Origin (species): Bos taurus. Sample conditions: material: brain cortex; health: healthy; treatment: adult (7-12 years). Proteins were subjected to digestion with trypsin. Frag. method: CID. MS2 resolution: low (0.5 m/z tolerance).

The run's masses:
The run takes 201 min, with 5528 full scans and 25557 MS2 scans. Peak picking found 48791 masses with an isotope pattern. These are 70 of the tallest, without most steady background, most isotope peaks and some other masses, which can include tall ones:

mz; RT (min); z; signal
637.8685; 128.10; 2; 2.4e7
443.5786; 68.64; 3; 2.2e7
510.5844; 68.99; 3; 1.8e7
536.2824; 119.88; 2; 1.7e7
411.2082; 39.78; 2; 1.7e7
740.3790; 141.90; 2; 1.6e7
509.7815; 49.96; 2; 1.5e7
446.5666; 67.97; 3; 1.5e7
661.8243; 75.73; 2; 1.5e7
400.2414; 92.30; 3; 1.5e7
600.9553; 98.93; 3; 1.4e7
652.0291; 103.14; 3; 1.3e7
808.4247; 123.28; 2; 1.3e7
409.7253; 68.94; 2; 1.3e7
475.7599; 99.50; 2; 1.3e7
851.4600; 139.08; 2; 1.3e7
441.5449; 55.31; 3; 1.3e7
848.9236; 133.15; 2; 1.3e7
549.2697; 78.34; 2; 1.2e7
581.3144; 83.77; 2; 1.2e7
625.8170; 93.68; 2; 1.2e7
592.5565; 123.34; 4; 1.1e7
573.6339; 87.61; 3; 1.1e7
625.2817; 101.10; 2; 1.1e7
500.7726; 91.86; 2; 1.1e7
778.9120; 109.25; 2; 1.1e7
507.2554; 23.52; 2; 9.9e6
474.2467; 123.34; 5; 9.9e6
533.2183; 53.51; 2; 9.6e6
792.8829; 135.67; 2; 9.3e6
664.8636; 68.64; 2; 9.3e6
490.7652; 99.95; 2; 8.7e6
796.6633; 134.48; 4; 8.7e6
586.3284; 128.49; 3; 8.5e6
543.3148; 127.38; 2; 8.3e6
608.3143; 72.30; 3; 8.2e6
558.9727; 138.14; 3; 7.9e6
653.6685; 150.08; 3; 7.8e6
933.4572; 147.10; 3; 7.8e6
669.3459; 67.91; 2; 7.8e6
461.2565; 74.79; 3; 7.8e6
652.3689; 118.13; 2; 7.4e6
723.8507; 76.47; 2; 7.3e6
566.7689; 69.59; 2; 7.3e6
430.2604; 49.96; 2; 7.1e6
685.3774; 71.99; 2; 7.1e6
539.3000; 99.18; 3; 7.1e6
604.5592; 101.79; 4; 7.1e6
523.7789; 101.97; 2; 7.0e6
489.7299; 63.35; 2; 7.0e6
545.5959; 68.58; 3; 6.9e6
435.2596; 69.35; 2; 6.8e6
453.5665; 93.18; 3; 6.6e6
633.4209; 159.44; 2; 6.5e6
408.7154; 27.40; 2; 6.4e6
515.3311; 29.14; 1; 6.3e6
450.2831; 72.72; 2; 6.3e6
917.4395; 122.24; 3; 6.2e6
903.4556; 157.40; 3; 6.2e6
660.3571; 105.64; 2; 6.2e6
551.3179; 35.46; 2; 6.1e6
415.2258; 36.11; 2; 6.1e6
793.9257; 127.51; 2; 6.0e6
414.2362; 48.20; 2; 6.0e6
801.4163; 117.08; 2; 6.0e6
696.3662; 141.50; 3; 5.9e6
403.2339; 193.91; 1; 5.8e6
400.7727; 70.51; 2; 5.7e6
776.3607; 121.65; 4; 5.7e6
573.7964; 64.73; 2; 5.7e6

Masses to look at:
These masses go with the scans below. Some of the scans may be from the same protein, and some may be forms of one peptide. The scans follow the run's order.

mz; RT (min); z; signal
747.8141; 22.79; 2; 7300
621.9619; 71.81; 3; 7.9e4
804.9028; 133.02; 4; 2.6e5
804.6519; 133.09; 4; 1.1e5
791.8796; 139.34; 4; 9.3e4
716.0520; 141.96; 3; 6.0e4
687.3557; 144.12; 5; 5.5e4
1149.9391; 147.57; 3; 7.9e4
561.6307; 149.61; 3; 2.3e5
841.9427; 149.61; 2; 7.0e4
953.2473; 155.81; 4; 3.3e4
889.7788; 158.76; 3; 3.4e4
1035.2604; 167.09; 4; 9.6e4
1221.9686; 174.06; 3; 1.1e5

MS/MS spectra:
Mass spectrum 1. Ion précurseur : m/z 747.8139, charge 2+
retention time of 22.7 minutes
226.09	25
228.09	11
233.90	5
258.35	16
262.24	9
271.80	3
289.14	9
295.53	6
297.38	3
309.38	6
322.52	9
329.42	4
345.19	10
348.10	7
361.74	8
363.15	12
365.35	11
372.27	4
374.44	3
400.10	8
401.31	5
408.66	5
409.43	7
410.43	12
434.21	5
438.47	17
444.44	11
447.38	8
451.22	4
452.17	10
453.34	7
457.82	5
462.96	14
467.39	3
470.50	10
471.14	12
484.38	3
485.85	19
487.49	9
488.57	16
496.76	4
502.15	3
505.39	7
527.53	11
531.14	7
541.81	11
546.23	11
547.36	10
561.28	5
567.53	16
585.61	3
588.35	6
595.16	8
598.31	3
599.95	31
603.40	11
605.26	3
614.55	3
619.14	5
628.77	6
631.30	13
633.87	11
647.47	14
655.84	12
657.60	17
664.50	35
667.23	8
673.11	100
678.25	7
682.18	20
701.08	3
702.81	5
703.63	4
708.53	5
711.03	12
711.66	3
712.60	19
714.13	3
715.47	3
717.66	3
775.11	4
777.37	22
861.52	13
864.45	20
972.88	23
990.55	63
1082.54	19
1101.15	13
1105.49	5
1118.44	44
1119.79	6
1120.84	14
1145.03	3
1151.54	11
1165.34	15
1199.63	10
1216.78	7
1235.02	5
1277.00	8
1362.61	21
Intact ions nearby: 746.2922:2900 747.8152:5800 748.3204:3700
What each peak is: 673.11 b12-H2O^2+, 990.55 b9, 1118.44 b10, 1362.61 b12, 864.45 y7, 861.52 b8, 631.30 b6, 1151.54 y10, 603.40 a6, 262.24 y2, 505.39 y4, 401.31 b4, 484.38 b5-H2O
Matches:
#1 KNTGTEETEQDEN	99%

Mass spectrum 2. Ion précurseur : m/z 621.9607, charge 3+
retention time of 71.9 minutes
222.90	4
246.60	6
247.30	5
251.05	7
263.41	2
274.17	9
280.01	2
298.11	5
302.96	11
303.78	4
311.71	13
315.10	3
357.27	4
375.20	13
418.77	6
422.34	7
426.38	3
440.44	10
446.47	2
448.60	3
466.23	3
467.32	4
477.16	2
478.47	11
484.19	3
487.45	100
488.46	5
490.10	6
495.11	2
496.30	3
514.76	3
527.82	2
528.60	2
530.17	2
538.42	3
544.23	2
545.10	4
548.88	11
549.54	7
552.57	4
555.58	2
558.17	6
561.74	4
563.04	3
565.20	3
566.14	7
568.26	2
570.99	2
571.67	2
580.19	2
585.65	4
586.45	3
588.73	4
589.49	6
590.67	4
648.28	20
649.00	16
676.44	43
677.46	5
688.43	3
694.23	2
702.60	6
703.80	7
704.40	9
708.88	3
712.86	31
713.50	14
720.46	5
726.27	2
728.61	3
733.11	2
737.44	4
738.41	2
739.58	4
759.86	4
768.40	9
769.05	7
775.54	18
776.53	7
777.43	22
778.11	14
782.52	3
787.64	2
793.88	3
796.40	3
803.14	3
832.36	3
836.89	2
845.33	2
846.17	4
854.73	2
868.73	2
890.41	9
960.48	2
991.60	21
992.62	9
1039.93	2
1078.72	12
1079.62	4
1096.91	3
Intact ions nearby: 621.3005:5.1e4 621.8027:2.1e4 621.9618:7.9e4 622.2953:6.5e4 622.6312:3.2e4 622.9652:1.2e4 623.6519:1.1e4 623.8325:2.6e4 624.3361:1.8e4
What each peak is: 712.86 y11^2+, 777.43 y12^2+, 648.28 y10^2+, 311.71 y4^2+ or b6-H2O^2+, 548.88 y8^2+, 440.44 b4, 768.40 b7, 737.44 y5, 738.41 y5 13C
Matches:
#1 [Gln->pyro-Glu]-QAKEEAQMEVDQYRR	99%

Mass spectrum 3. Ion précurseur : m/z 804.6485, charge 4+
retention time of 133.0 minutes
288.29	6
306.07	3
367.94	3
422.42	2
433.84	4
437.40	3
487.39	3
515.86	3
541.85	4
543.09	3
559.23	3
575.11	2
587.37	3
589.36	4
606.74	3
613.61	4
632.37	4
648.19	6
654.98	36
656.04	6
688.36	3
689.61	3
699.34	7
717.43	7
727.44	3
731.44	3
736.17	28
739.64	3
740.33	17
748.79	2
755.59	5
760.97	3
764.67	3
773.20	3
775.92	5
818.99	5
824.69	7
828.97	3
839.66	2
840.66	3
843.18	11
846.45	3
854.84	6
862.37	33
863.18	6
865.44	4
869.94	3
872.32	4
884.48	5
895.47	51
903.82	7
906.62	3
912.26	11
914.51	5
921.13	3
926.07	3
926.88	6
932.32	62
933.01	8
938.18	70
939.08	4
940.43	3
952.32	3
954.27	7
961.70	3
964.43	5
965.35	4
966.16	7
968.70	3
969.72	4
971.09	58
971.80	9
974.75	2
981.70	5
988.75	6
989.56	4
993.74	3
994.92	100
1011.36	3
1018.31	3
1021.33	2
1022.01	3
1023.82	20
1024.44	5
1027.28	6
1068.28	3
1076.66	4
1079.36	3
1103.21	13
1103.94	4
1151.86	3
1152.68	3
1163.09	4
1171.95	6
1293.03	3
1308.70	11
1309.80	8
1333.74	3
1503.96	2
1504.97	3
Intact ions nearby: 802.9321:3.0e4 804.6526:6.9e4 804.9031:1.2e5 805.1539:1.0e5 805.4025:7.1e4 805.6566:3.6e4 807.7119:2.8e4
What each peak is: 994.92 y27^3+, 938.18 y25^3+, 971.09 y26^3+, 895.47 y24^3+, 654.98 y12^2+, 862.37 y23^3+, 736.17 y20^3+, 1023.82 y28^3+ or b28^3+, 740.33 y14^2+, 1103.21 y20^2+, 1308.70 y12, 912.26 y17^2+, 1309.80 y12 13C, 632.37 b6, 727.44 b7-H2O, 306.07 b3
Matches:
#1 FSAVQVLEHPWVNDDGLPENEHQLSVAGK	99%

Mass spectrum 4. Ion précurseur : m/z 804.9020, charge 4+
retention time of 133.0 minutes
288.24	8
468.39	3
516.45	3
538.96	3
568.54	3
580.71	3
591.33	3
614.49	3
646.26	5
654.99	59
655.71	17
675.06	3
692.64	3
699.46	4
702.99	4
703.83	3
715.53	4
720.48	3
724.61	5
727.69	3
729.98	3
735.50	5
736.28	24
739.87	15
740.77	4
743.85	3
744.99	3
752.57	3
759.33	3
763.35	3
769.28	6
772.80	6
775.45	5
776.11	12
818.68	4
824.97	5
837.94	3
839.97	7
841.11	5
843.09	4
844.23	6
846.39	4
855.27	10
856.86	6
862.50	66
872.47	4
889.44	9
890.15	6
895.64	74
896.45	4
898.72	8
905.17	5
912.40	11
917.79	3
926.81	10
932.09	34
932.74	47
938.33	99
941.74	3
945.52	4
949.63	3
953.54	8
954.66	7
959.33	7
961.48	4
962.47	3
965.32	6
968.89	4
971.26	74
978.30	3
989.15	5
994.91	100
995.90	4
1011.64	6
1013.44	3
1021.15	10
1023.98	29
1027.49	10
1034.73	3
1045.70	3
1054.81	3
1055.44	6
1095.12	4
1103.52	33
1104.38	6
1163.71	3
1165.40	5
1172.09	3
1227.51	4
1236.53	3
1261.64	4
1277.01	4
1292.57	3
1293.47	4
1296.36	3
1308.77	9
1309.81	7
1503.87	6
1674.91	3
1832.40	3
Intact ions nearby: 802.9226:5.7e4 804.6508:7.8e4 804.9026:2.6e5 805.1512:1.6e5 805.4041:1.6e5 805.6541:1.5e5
Compared with scan 3, this peptide measures about 1.01 Da heavier. Shared peaks include that scan's y14^2+, y17^2+, y20^2+, y20^3+, y23^3+, y24^3+, y25^3+ and y26^3+.
What each peak is: 994.91 y27^3+ or b18-H2O^2+, 938.33 y25^3+, 895.64 y24^3+, 971.26 y26^3+, 862.50 y23^3+, 654.99 y12^2+, 1103.52 y20^2+, 1023.98 y28^3+, 736.28 y20^3+, 739.87 y14^2+, 776.11 y21-H2O^3+ or y21-NH3^3+, 912.40 y17^2+, 855.27 y16^2+, 1308.77 y12, 889.44 b16-H2O^2+ or y24-H2O^3+, 898.72 b16^2+, 1309.81 y12 13C, 1011.64 b9, 1236.53 y22^2+, 1172.09 y21^2+
Matches:
#1 FSAVQVLEHPWVN[Deamidated]DDGLPENEHQLSVAGK	55%
#2 FSAVQVLEHPWVNDDGLPENEHQLSVAGK selected as M+1	15%
#3 FSAVQVLEHPWVNDDGLPEN[Deamidated]EHQLSVAGK	10%
#4 FSAVQVLEHPWVNDDGLPENEHQ[Deamidated]LSVAGK	5%

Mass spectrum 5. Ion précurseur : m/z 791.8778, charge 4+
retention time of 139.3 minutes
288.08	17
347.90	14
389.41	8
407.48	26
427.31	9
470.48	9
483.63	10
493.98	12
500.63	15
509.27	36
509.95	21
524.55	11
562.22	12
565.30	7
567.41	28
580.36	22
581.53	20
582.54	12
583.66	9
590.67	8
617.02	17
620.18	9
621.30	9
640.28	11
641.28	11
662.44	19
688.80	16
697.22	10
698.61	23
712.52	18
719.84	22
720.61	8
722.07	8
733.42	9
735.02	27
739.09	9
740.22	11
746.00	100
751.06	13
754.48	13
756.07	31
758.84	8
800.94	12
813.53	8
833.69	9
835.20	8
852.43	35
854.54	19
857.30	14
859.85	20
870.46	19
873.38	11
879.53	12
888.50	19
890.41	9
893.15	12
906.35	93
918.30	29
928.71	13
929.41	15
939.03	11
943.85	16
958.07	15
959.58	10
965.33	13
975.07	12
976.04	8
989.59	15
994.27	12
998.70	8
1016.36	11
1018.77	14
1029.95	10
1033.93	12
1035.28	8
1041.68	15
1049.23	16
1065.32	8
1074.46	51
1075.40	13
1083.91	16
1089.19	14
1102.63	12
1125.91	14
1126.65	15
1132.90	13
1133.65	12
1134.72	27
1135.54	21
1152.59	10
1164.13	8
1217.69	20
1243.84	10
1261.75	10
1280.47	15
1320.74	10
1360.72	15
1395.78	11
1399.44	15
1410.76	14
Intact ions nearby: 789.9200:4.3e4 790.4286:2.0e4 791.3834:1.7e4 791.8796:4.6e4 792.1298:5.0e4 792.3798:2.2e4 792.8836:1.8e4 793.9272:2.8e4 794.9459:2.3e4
What each peak is: 1074.46 b18^2+, 509.27 y9^2+, 870.46 y8, 712.52 y6, 288.08 y2, 989.59 b9, 1410.76 b12-H2O, 524.55 y4, 1152.59 b10, 813.53 y7
Matches:
#1 AISPDKDN[Deamidated]FYFEVKDDFDFGTMGHVIR	85%

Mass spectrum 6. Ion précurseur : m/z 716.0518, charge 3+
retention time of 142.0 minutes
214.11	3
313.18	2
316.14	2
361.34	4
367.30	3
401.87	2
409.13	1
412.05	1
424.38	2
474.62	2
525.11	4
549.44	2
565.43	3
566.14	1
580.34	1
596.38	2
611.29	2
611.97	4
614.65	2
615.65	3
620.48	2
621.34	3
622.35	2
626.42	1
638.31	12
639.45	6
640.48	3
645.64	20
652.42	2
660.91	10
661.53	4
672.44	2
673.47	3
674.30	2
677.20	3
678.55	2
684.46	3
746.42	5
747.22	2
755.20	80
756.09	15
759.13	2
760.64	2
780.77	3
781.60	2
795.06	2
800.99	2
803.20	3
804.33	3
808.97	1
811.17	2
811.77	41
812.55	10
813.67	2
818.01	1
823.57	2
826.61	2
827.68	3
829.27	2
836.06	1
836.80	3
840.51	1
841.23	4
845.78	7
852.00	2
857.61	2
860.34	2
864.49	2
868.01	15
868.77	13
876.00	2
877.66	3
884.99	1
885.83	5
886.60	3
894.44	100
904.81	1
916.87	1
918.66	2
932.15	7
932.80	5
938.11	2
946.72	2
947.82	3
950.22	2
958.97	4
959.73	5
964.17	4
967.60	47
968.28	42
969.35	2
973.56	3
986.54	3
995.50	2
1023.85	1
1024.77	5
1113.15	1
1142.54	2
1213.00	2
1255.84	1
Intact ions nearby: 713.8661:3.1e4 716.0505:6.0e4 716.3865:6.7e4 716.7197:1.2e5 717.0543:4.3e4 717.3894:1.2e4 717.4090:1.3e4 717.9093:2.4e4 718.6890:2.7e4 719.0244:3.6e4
What each peak is: 755.20 y13^2+, 967.60 y17^2+, 811.77 y14^2+, 645.64 y17^3+, 868.01 y15^2+, 638.31 b6, 660.91 y11^2+, 932.15 y16^2+, 639.45 b6 13C, 367.30 y3
Matches:
#1 VLAQLLGMVC[Carbamidomethyl]DVRPQVHPN	99%

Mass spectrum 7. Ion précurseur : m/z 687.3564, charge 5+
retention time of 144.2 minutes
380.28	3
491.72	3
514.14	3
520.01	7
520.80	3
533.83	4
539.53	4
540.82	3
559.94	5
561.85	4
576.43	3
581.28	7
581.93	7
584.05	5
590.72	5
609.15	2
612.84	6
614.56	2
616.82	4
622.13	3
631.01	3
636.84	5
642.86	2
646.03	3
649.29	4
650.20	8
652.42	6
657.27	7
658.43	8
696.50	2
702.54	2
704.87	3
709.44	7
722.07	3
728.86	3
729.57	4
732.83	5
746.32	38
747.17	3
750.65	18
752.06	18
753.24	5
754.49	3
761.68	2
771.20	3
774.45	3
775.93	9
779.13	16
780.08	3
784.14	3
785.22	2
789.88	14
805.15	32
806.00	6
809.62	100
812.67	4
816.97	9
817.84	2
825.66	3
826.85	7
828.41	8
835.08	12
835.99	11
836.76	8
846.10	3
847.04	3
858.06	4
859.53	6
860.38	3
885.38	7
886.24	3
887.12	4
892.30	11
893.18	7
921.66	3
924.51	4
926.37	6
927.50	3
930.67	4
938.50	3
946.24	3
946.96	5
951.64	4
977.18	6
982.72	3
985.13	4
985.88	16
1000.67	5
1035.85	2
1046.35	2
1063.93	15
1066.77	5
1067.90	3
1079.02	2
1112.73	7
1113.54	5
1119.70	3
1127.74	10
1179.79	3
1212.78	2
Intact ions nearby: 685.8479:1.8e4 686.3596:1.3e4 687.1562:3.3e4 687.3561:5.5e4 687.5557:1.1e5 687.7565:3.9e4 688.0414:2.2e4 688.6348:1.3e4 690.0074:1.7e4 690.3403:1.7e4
What each peak is: 752.06 y18^3+, 779.13 b7, 985.88 y15^2+, 1063.93 y17^2+, 789.88 y6 or y19^3+, 892.30 y14^2+, 1127.74 y18^2+, 650.20 b6, 780.08 b7 13C
Matches:
#1 VVVRPVEDGDIQGVWLLTEVDHWN[Deamidated]NEKER	40%
#2 VVVRPVEDGDIQGVWLLTEVDHWNN[Deamidated]EKER	30%
#3 VVVRPVEDGDIQGVWLLTEVDHWNNEKER selected as M+1	20%
The extra dalton could be deamidation or an isotope peak.

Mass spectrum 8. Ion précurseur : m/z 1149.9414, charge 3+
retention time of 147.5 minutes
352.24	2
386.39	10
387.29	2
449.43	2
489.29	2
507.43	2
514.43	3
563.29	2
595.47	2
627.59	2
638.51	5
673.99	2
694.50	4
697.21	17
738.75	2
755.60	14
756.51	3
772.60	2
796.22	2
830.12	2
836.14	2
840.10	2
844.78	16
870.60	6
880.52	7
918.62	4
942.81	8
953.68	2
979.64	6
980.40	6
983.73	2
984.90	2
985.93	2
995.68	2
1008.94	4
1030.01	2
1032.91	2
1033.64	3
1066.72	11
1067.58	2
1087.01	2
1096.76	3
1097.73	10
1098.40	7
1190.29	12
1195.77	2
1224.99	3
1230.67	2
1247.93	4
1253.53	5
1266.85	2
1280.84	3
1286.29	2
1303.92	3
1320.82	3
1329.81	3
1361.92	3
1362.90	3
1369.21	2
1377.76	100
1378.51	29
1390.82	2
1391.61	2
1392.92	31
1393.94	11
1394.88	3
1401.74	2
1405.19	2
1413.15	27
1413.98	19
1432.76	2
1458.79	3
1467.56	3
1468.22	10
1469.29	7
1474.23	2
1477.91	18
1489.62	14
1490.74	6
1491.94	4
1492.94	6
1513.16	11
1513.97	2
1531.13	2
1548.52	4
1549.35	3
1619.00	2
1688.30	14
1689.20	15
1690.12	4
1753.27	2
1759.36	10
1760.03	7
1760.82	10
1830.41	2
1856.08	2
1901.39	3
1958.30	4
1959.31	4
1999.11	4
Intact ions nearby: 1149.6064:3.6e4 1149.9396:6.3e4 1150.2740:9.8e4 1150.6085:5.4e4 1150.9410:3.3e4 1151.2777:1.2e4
What each peak is: 1377.76 y27^2+, 1413.15 y28^2+, 1477.91 y29^2+, 1689.20 y16, 755.60 y7, 1489.62 b14, 1190.29 y24^2+, 1513.16 y30^2+, 1468.22 b29^2+, 386.39 y4, 942.81 y28^3+ or y19-H2O^2+, 1098.40 y22^2+, 1490.74 b14 13C, 1492.94 y14, 870.60 y8, 1253.53 b12, 1247.93 y25^2+, 694.50 b7, 1690.12 y16 13C, 514.43 y5, 756.51 y7 13C, 1096.76 y10, 1280.84 b26-H2O^2+, 983.73 y9, 352.24 b3, 1030.01 y21^2+, 627.59 y6, 387.29 y4 13C, 1390.82 b13, 984.90 y9 13C
Matches:
#1 MGYAAEAPYDAIHVGAAAPVVPQ[Deamidated]ALIDQLKPGGR	45%
#2 MGYAAEAPYDAIHVGAAAPVVPQALIDQ[Deamidated]LKPGGR	5%
The peaks do not settle the modification site.

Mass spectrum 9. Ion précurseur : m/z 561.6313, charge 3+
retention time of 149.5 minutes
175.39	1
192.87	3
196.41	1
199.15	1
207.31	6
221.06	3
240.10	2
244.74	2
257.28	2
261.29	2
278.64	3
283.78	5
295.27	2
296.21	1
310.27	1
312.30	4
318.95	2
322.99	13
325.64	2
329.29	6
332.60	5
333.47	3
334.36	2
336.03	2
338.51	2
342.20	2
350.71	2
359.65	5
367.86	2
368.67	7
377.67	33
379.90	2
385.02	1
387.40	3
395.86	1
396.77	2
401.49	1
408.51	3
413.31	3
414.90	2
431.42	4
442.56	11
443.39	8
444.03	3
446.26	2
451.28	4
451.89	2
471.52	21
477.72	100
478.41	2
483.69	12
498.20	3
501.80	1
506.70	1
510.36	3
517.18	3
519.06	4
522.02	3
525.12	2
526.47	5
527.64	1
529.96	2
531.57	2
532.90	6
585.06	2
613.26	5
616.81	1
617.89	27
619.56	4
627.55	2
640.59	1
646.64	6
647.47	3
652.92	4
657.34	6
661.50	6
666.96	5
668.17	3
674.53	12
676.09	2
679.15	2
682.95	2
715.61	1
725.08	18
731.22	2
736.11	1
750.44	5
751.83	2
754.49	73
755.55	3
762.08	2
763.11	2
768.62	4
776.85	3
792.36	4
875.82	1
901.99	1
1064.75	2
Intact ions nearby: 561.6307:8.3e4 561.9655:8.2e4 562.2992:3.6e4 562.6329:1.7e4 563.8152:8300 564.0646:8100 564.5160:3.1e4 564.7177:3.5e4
What each peak is: 477.72 y12-H2O^3+, 754.49 y6, 377.67 y6^2+, 617.89 y10^2+, 725.08 y12^2+, 674.53 y11^2+, 483.69 y12^3+, 442.56 y7-H2O^2+, 657.34 y5, 532.90 y8^2+, 451.28 y7^2+, 768.62 y13^2+, 619.56 b6, 312.30 y2, 755.55 y6 13C, 1064.75 y8
Matches:
#1 FSTLLGYFPTIMHR	99%

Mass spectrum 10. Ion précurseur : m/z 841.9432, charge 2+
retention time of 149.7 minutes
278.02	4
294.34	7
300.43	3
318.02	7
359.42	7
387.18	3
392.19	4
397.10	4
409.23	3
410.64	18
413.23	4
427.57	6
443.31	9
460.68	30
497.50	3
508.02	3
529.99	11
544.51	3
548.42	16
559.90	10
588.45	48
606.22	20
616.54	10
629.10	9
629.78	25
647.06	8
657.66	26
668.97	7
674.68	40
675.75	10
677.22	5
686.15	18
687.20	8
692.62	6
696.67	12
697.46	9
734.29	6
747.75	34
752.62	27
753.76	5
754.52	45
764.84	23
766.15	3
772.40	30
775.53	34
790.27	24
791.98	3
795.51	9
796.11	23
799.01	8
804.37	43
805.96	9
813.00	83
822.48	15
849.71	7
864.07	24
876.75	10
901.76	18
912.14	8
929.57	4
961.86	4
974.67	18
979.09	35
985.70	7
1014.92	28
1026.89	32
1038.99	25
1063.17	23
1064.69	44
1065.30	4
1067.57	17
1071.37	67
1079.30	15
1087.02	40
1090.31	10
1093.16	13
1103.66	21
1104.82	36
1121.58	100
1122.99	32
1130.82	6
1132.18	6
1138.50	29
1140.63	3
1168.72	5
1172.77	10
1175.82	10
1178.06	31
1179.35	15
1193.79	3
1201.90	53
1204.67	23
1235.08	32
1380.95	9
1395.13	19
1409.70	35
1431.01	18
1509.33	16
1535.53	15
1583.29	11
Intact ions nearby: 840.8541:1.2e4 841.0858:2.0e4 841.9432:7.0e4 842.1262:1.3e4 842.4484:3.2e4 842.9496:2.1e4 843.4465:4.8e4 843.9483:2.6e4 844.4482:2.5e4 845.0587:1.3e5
The same neutral mass as scan 9, at another charge and at about the same time. Shared peaks include that scan's y5, y6, y8 and y11^2+.
What each peak is: 1121.58 y9, 754.52 y6, 1064.69 y8, 674.68 y11^2+, 1026.89 b9, 1235.08 y10, 657.66 y5, 1103.66 y9-H2O, 1431.01 y12-H2O, 901.76 y7, 443.31 y3, 294.34 y2-H2O, 929.57 b8, 544.51 b5-H2O
Matches:
#1 FSTLLGYFPTIMHR	99%

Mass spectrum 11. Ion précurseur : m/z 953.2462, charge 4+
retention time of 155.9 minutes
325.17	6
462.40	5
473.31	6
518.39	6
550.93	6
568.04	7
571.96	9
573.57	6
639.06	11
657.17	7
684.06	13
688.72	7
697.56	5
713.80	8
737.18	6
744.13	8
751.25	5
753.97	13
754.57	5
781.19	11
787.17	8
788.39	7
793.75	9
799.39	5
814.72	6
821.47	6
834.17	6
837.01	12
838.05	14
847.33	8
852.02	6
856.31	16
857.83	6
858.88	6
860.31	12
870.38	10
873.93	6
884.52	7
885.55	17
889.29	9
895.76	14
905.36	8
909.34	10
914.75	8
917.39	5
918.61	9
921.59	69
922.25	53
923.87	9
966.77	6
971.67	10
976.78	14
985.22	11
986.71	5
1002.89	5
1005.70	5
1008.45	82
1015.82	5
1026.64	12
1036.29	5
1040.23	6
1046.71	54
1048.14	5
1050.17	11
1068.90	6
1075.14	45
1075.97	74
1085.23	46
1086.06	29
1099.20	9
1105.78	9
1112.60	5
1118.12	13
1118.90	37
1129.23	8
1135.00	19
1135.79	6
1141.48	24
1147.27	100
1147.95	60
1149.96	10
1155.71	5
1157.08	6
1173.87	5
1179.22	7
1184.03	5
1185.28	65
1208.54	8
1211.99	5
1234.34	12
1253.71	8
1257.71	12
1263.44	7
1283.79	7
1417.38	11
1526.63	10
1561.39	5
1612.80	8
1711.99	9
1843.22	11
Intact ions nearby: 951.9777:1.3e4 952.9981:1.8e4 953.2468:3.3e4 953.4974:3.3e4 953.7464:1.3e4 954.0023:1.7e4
What each peak is: 1147.27 b21^2+, 1008.45 y27^3+, 1075.97 y29^3+ or y19-H2O^2+, 921.59 y16^2+, 1185.28 y21^2+, 1046.71 y28^3+, 1085.23 y19^2+, 1135.00 y20^2+, 885.55 b8 or y23^3+, 856.31 y8-NH3, 1026.64 y18-H2O^2+ or b10-NH3, 985.22 b18^2+, 1526.63 b28^2+, 1612.80 y29^2+, 821.47 b15^2+, 799.39 y7-NH3, 986.71 y9
Matches:
#1 WALSQSN[Deamidated]PSALRETVVEVPQVTWEDIGGLEDVKR	55%
#2 WALSQSNPSALRETVVEVPQVTWEDIGGLEDVKR selected as M+1	25%
#3 WALSQSNPSALRETVVEVPQ[Deamidated]VTWEDIGGLEDVKR	5%
#4 WALSQ[Deamidated]SNPSALRETVVEVPQVTWEDIGGLEDVKR	5%

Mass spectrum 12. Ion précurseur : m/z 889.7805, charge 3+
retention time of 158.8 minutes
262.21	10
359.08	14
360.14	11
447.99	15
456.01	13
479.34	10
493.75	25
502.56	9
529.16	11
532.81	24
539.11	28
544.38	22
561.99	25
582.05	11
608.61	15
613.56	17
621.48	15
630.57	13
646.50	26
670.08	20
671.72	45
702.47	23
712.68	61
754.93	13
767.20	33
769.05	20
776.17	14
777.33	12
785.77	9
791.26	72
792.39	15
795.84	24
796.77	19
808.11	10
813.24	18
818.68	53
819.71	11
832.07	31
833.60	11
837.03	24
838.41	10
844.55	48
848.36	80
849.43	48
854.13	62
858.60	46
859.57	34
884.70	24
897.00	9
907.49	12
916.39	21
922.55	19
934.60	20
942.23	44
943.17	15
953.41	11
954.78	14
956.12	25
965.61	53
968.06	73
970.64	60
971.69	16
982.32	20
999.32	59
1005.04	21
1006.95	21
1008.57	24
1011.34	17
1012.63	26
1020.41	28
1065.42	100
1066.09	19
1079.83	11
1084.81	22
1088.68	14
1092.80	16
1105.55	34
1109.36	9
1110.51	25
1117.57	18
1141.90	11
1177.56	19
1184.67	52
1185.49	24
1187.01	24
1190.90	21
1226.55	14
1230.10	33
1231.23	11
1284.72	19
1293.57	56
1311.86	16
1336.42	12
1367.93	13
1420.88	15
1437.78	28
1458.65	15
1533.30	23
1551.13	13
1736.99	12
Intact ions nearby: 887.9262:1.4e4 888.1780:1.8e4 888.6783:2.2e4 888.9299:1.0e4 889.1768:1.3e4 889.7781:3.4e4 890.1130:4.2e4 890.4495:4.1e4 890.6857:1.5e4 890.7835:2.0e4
What each peak is: 1065.42 b18^2+ or b10-NH3, 970.64 y7, 999.32 y16^2+ or b17^2+, 942.23 b16^2+, 767.20 b14-H2O^2+ or y6-NH3, 1437.78 b13, 539.11 y4, 646.50 b12-H2O^2+, 670.08 y5 or b6, 1117.57 y8, 1011.34 b9, 971.69 y7 13C, 359.08 y3-NH3, 776.17 b14^2+, 953.41 y7-NH3, 262.21 y2
Matches:
#1 QQISNVVNQANLQLFWNMYNSR	90%

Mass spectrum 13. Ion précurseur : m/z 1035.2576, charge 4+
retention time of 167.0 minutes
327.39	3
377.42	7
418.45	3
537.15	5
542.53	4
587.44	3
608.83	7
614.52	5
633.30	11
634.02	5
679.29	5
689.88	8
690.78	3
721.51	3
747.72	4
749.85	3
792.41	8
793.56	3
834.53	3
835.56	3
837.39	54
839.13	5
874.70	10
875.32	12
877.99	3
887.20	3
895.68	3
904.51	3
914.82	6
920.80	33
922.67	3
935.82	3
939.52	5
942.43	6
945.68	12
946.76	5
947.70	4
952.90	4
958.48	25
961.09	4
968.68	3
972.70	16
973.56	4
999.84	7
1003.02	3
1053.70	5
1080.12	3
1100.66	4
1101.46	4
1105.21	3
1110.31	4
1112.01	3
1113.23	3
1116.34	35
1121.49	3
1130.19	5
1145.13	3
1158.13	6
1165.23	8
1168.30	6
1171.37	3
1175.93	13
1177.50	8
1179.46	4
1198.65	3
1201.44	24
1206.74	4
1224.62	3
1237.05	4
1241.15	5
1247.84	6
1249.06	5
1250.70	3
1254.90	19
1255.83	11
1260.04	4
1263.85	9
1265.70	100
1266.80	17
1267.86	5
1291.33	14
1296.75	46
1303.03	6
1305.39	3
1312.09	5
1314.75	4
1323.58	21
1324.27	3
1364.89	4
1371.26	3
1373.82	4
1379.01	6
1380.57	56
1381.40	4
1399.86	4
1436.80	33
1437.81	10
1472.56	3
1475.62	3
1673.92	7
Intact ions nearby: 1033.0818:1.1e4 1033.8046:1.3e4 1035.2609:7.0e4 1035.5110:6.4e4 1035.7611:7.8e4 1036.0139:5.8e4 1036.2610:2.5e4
What each peak is: 1265.70 y11, 1380.57 b25^2+, 1296.75 y35^3+ or b12-NH3, 1436.80 b26^2+, 1266.80 y11 13C, 972.70 b9, 633.30 y11^2+, 792.41 y7, 377.42 y3, 1673.92 b30^2+, 679.29 y6, 939.52 y8, 1053.70 y9, 973.56 b9 13C, 793.56 y7 13C, 1324.27 b24^2+, 1198.65 b11
Matches:
#1 SYPGPQ[Deamidated]LDILIDQGKEDEFLSDGQLLPDNFIAAC[Carbamidomethyl]TEK	45%
#2 SYPGPQLDILIDQGKEDEFLSDGQLLPDNFIAAC[Carbamidomethyl]TEK selected as M+1	35%

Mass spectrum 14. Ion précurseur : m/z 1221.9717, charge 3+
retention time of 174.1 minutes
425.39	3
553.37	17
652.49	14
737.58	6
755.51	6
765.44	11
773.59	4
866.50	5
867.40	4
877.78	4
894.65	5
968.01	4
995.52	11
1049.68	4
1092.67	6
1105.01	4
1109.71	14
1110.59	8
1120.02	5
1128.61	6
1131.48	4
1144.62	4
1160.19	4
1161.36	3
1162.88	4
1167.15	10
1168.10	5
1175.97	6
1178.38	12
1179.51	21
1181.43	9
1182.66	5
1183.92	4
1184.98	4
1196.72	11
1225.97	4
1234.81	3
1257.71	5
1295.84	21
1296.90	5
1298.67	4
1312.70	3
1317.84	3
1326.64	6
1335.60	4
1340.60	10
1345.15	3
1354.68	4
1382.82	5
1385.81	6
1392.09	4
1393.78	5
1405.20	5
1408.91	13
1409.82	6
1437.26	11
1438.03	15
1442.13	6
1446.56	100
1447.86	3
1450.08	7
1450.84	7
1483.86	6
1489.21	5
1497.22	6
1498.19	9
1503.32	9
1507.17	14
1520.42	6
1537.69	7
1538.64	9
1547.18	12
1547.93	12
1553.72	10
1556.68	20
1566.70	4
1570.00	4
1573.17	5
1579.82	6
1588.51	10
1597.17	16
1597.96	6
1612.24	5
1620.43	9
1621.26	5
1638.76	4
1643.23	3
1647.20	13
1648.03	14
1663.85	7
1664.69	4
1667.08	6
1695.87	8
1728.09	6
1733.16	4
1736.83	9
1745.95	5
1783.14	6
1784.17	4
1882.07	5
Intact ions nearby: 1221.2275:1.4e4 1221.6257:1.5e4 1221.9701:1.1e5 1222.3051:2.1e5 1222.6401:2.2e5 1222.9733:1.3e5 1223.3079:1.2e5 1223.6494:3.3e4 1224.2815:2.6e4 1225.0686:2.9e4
What each peak is: 1446.56 y25^2+, 1295.84 y11, 1556.68 b29^2+, 553.37 y4, 1597.17 y28^2+, 652.49 y5, 1507.17 b28^2+, 1109.71 y9, 1408.91 y12, 1196.72 y10, 765.44 y6, 995.52 y8, 1437.26 y25-H2O^2+, 1553.72 y27^2+, 1340.60 y23^2+, 1736.83 b32-H2O^2+ or b32-NH3^2+, 1620.43 b30^2+, 1110.59 y9 13C, 1409.82 y12 13C, 1783.14 b17, 755.51 b8-H2O, 1667.08 y14, 1296.90 y11 13C, 1882.07 y16, 894.65 y7, 1784.17 b17 13C, 1183.92 y20^2+, 773.59 b8, 1234.81 b23^2+, 425.39 y3
Matches:
#1 LSGLTSTLPDTVLSHLFSQEELVSNTELVQSYR	99%

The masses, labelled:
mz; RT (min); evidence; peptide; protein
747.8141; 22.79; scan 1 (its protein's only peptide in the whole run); KNTGTEETEQDEN; GUCY1B1 (rests on one peptide)
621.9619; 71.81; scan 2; [Gln->pyro-Glu]-QAKEEAQMEVDQYRR; ATP6V1G2
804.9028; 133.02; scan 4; FSAVQVLEHPWVN[Deamidated]DDGLPENEHQLSVAGK (modification uncertain); DCLK1
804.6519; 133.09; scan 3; FSAVQVLEHPWVNDDGLPENEHQLSVAGK; DCLK1
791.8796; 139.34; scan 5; AISPDKDN[Deamidated]FYFEVKDDFDFGTMGHVIR; NNT
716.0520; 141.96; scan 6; VLAQLLGMVC[Carbamidomethyl]DVRPQVHPN; ATP6V1G2
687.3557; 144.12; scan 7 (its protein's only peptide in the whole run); VVVRPVEDGDIQGVWLLTEVDHWN[Deamidated]NEKER (uncertain); TPRG1L (rests on one peptide)
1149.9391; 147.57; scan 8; MGYAAEAPYDAIHVGAAAPVVPQ[Deamidated]ALIDQLKPGGR (only a guess); PCMT1, if the peptide is right
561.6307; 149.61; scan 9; FSTLLGYFPTIMHR; MT-ND5
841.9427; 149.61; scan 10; FSTLLGYFPTIMHR; MT-ND5
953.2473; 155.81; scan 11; WALSQSN[Deamidated]PSALRETVVEVPQVTWEDIGGLEDVKR (modification uncertain); VCP
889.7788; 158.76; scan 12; QQISNVVNQANLQLFWNMYNSR; NDRG4
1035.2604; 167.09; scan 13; SYPGPQ[Deamidated]LDILIDQGKEDEFLSDGQLLPDNFIAAC[Carbamidomethyl]TEK (only a guess); ESD, if the peptide is right
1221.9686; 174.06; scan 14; LSGLTSTLPDTVLSHLFSQEELVSNTELVQSYR; NDRG4

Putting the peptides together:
- Scans 2 and 6: 2 peptides of V-type proton ATPase subunit G 2 (ATP6V1G2, Q0VCV6). These scans cover residues 35-49 and 95-113 of its 118 residues.
- Scans 12 and 14: 2 peptides of NDRG family member 4 (NDRG4, A0AAA9SKQ0). These scans cover residues 154-208 of its 425 residues.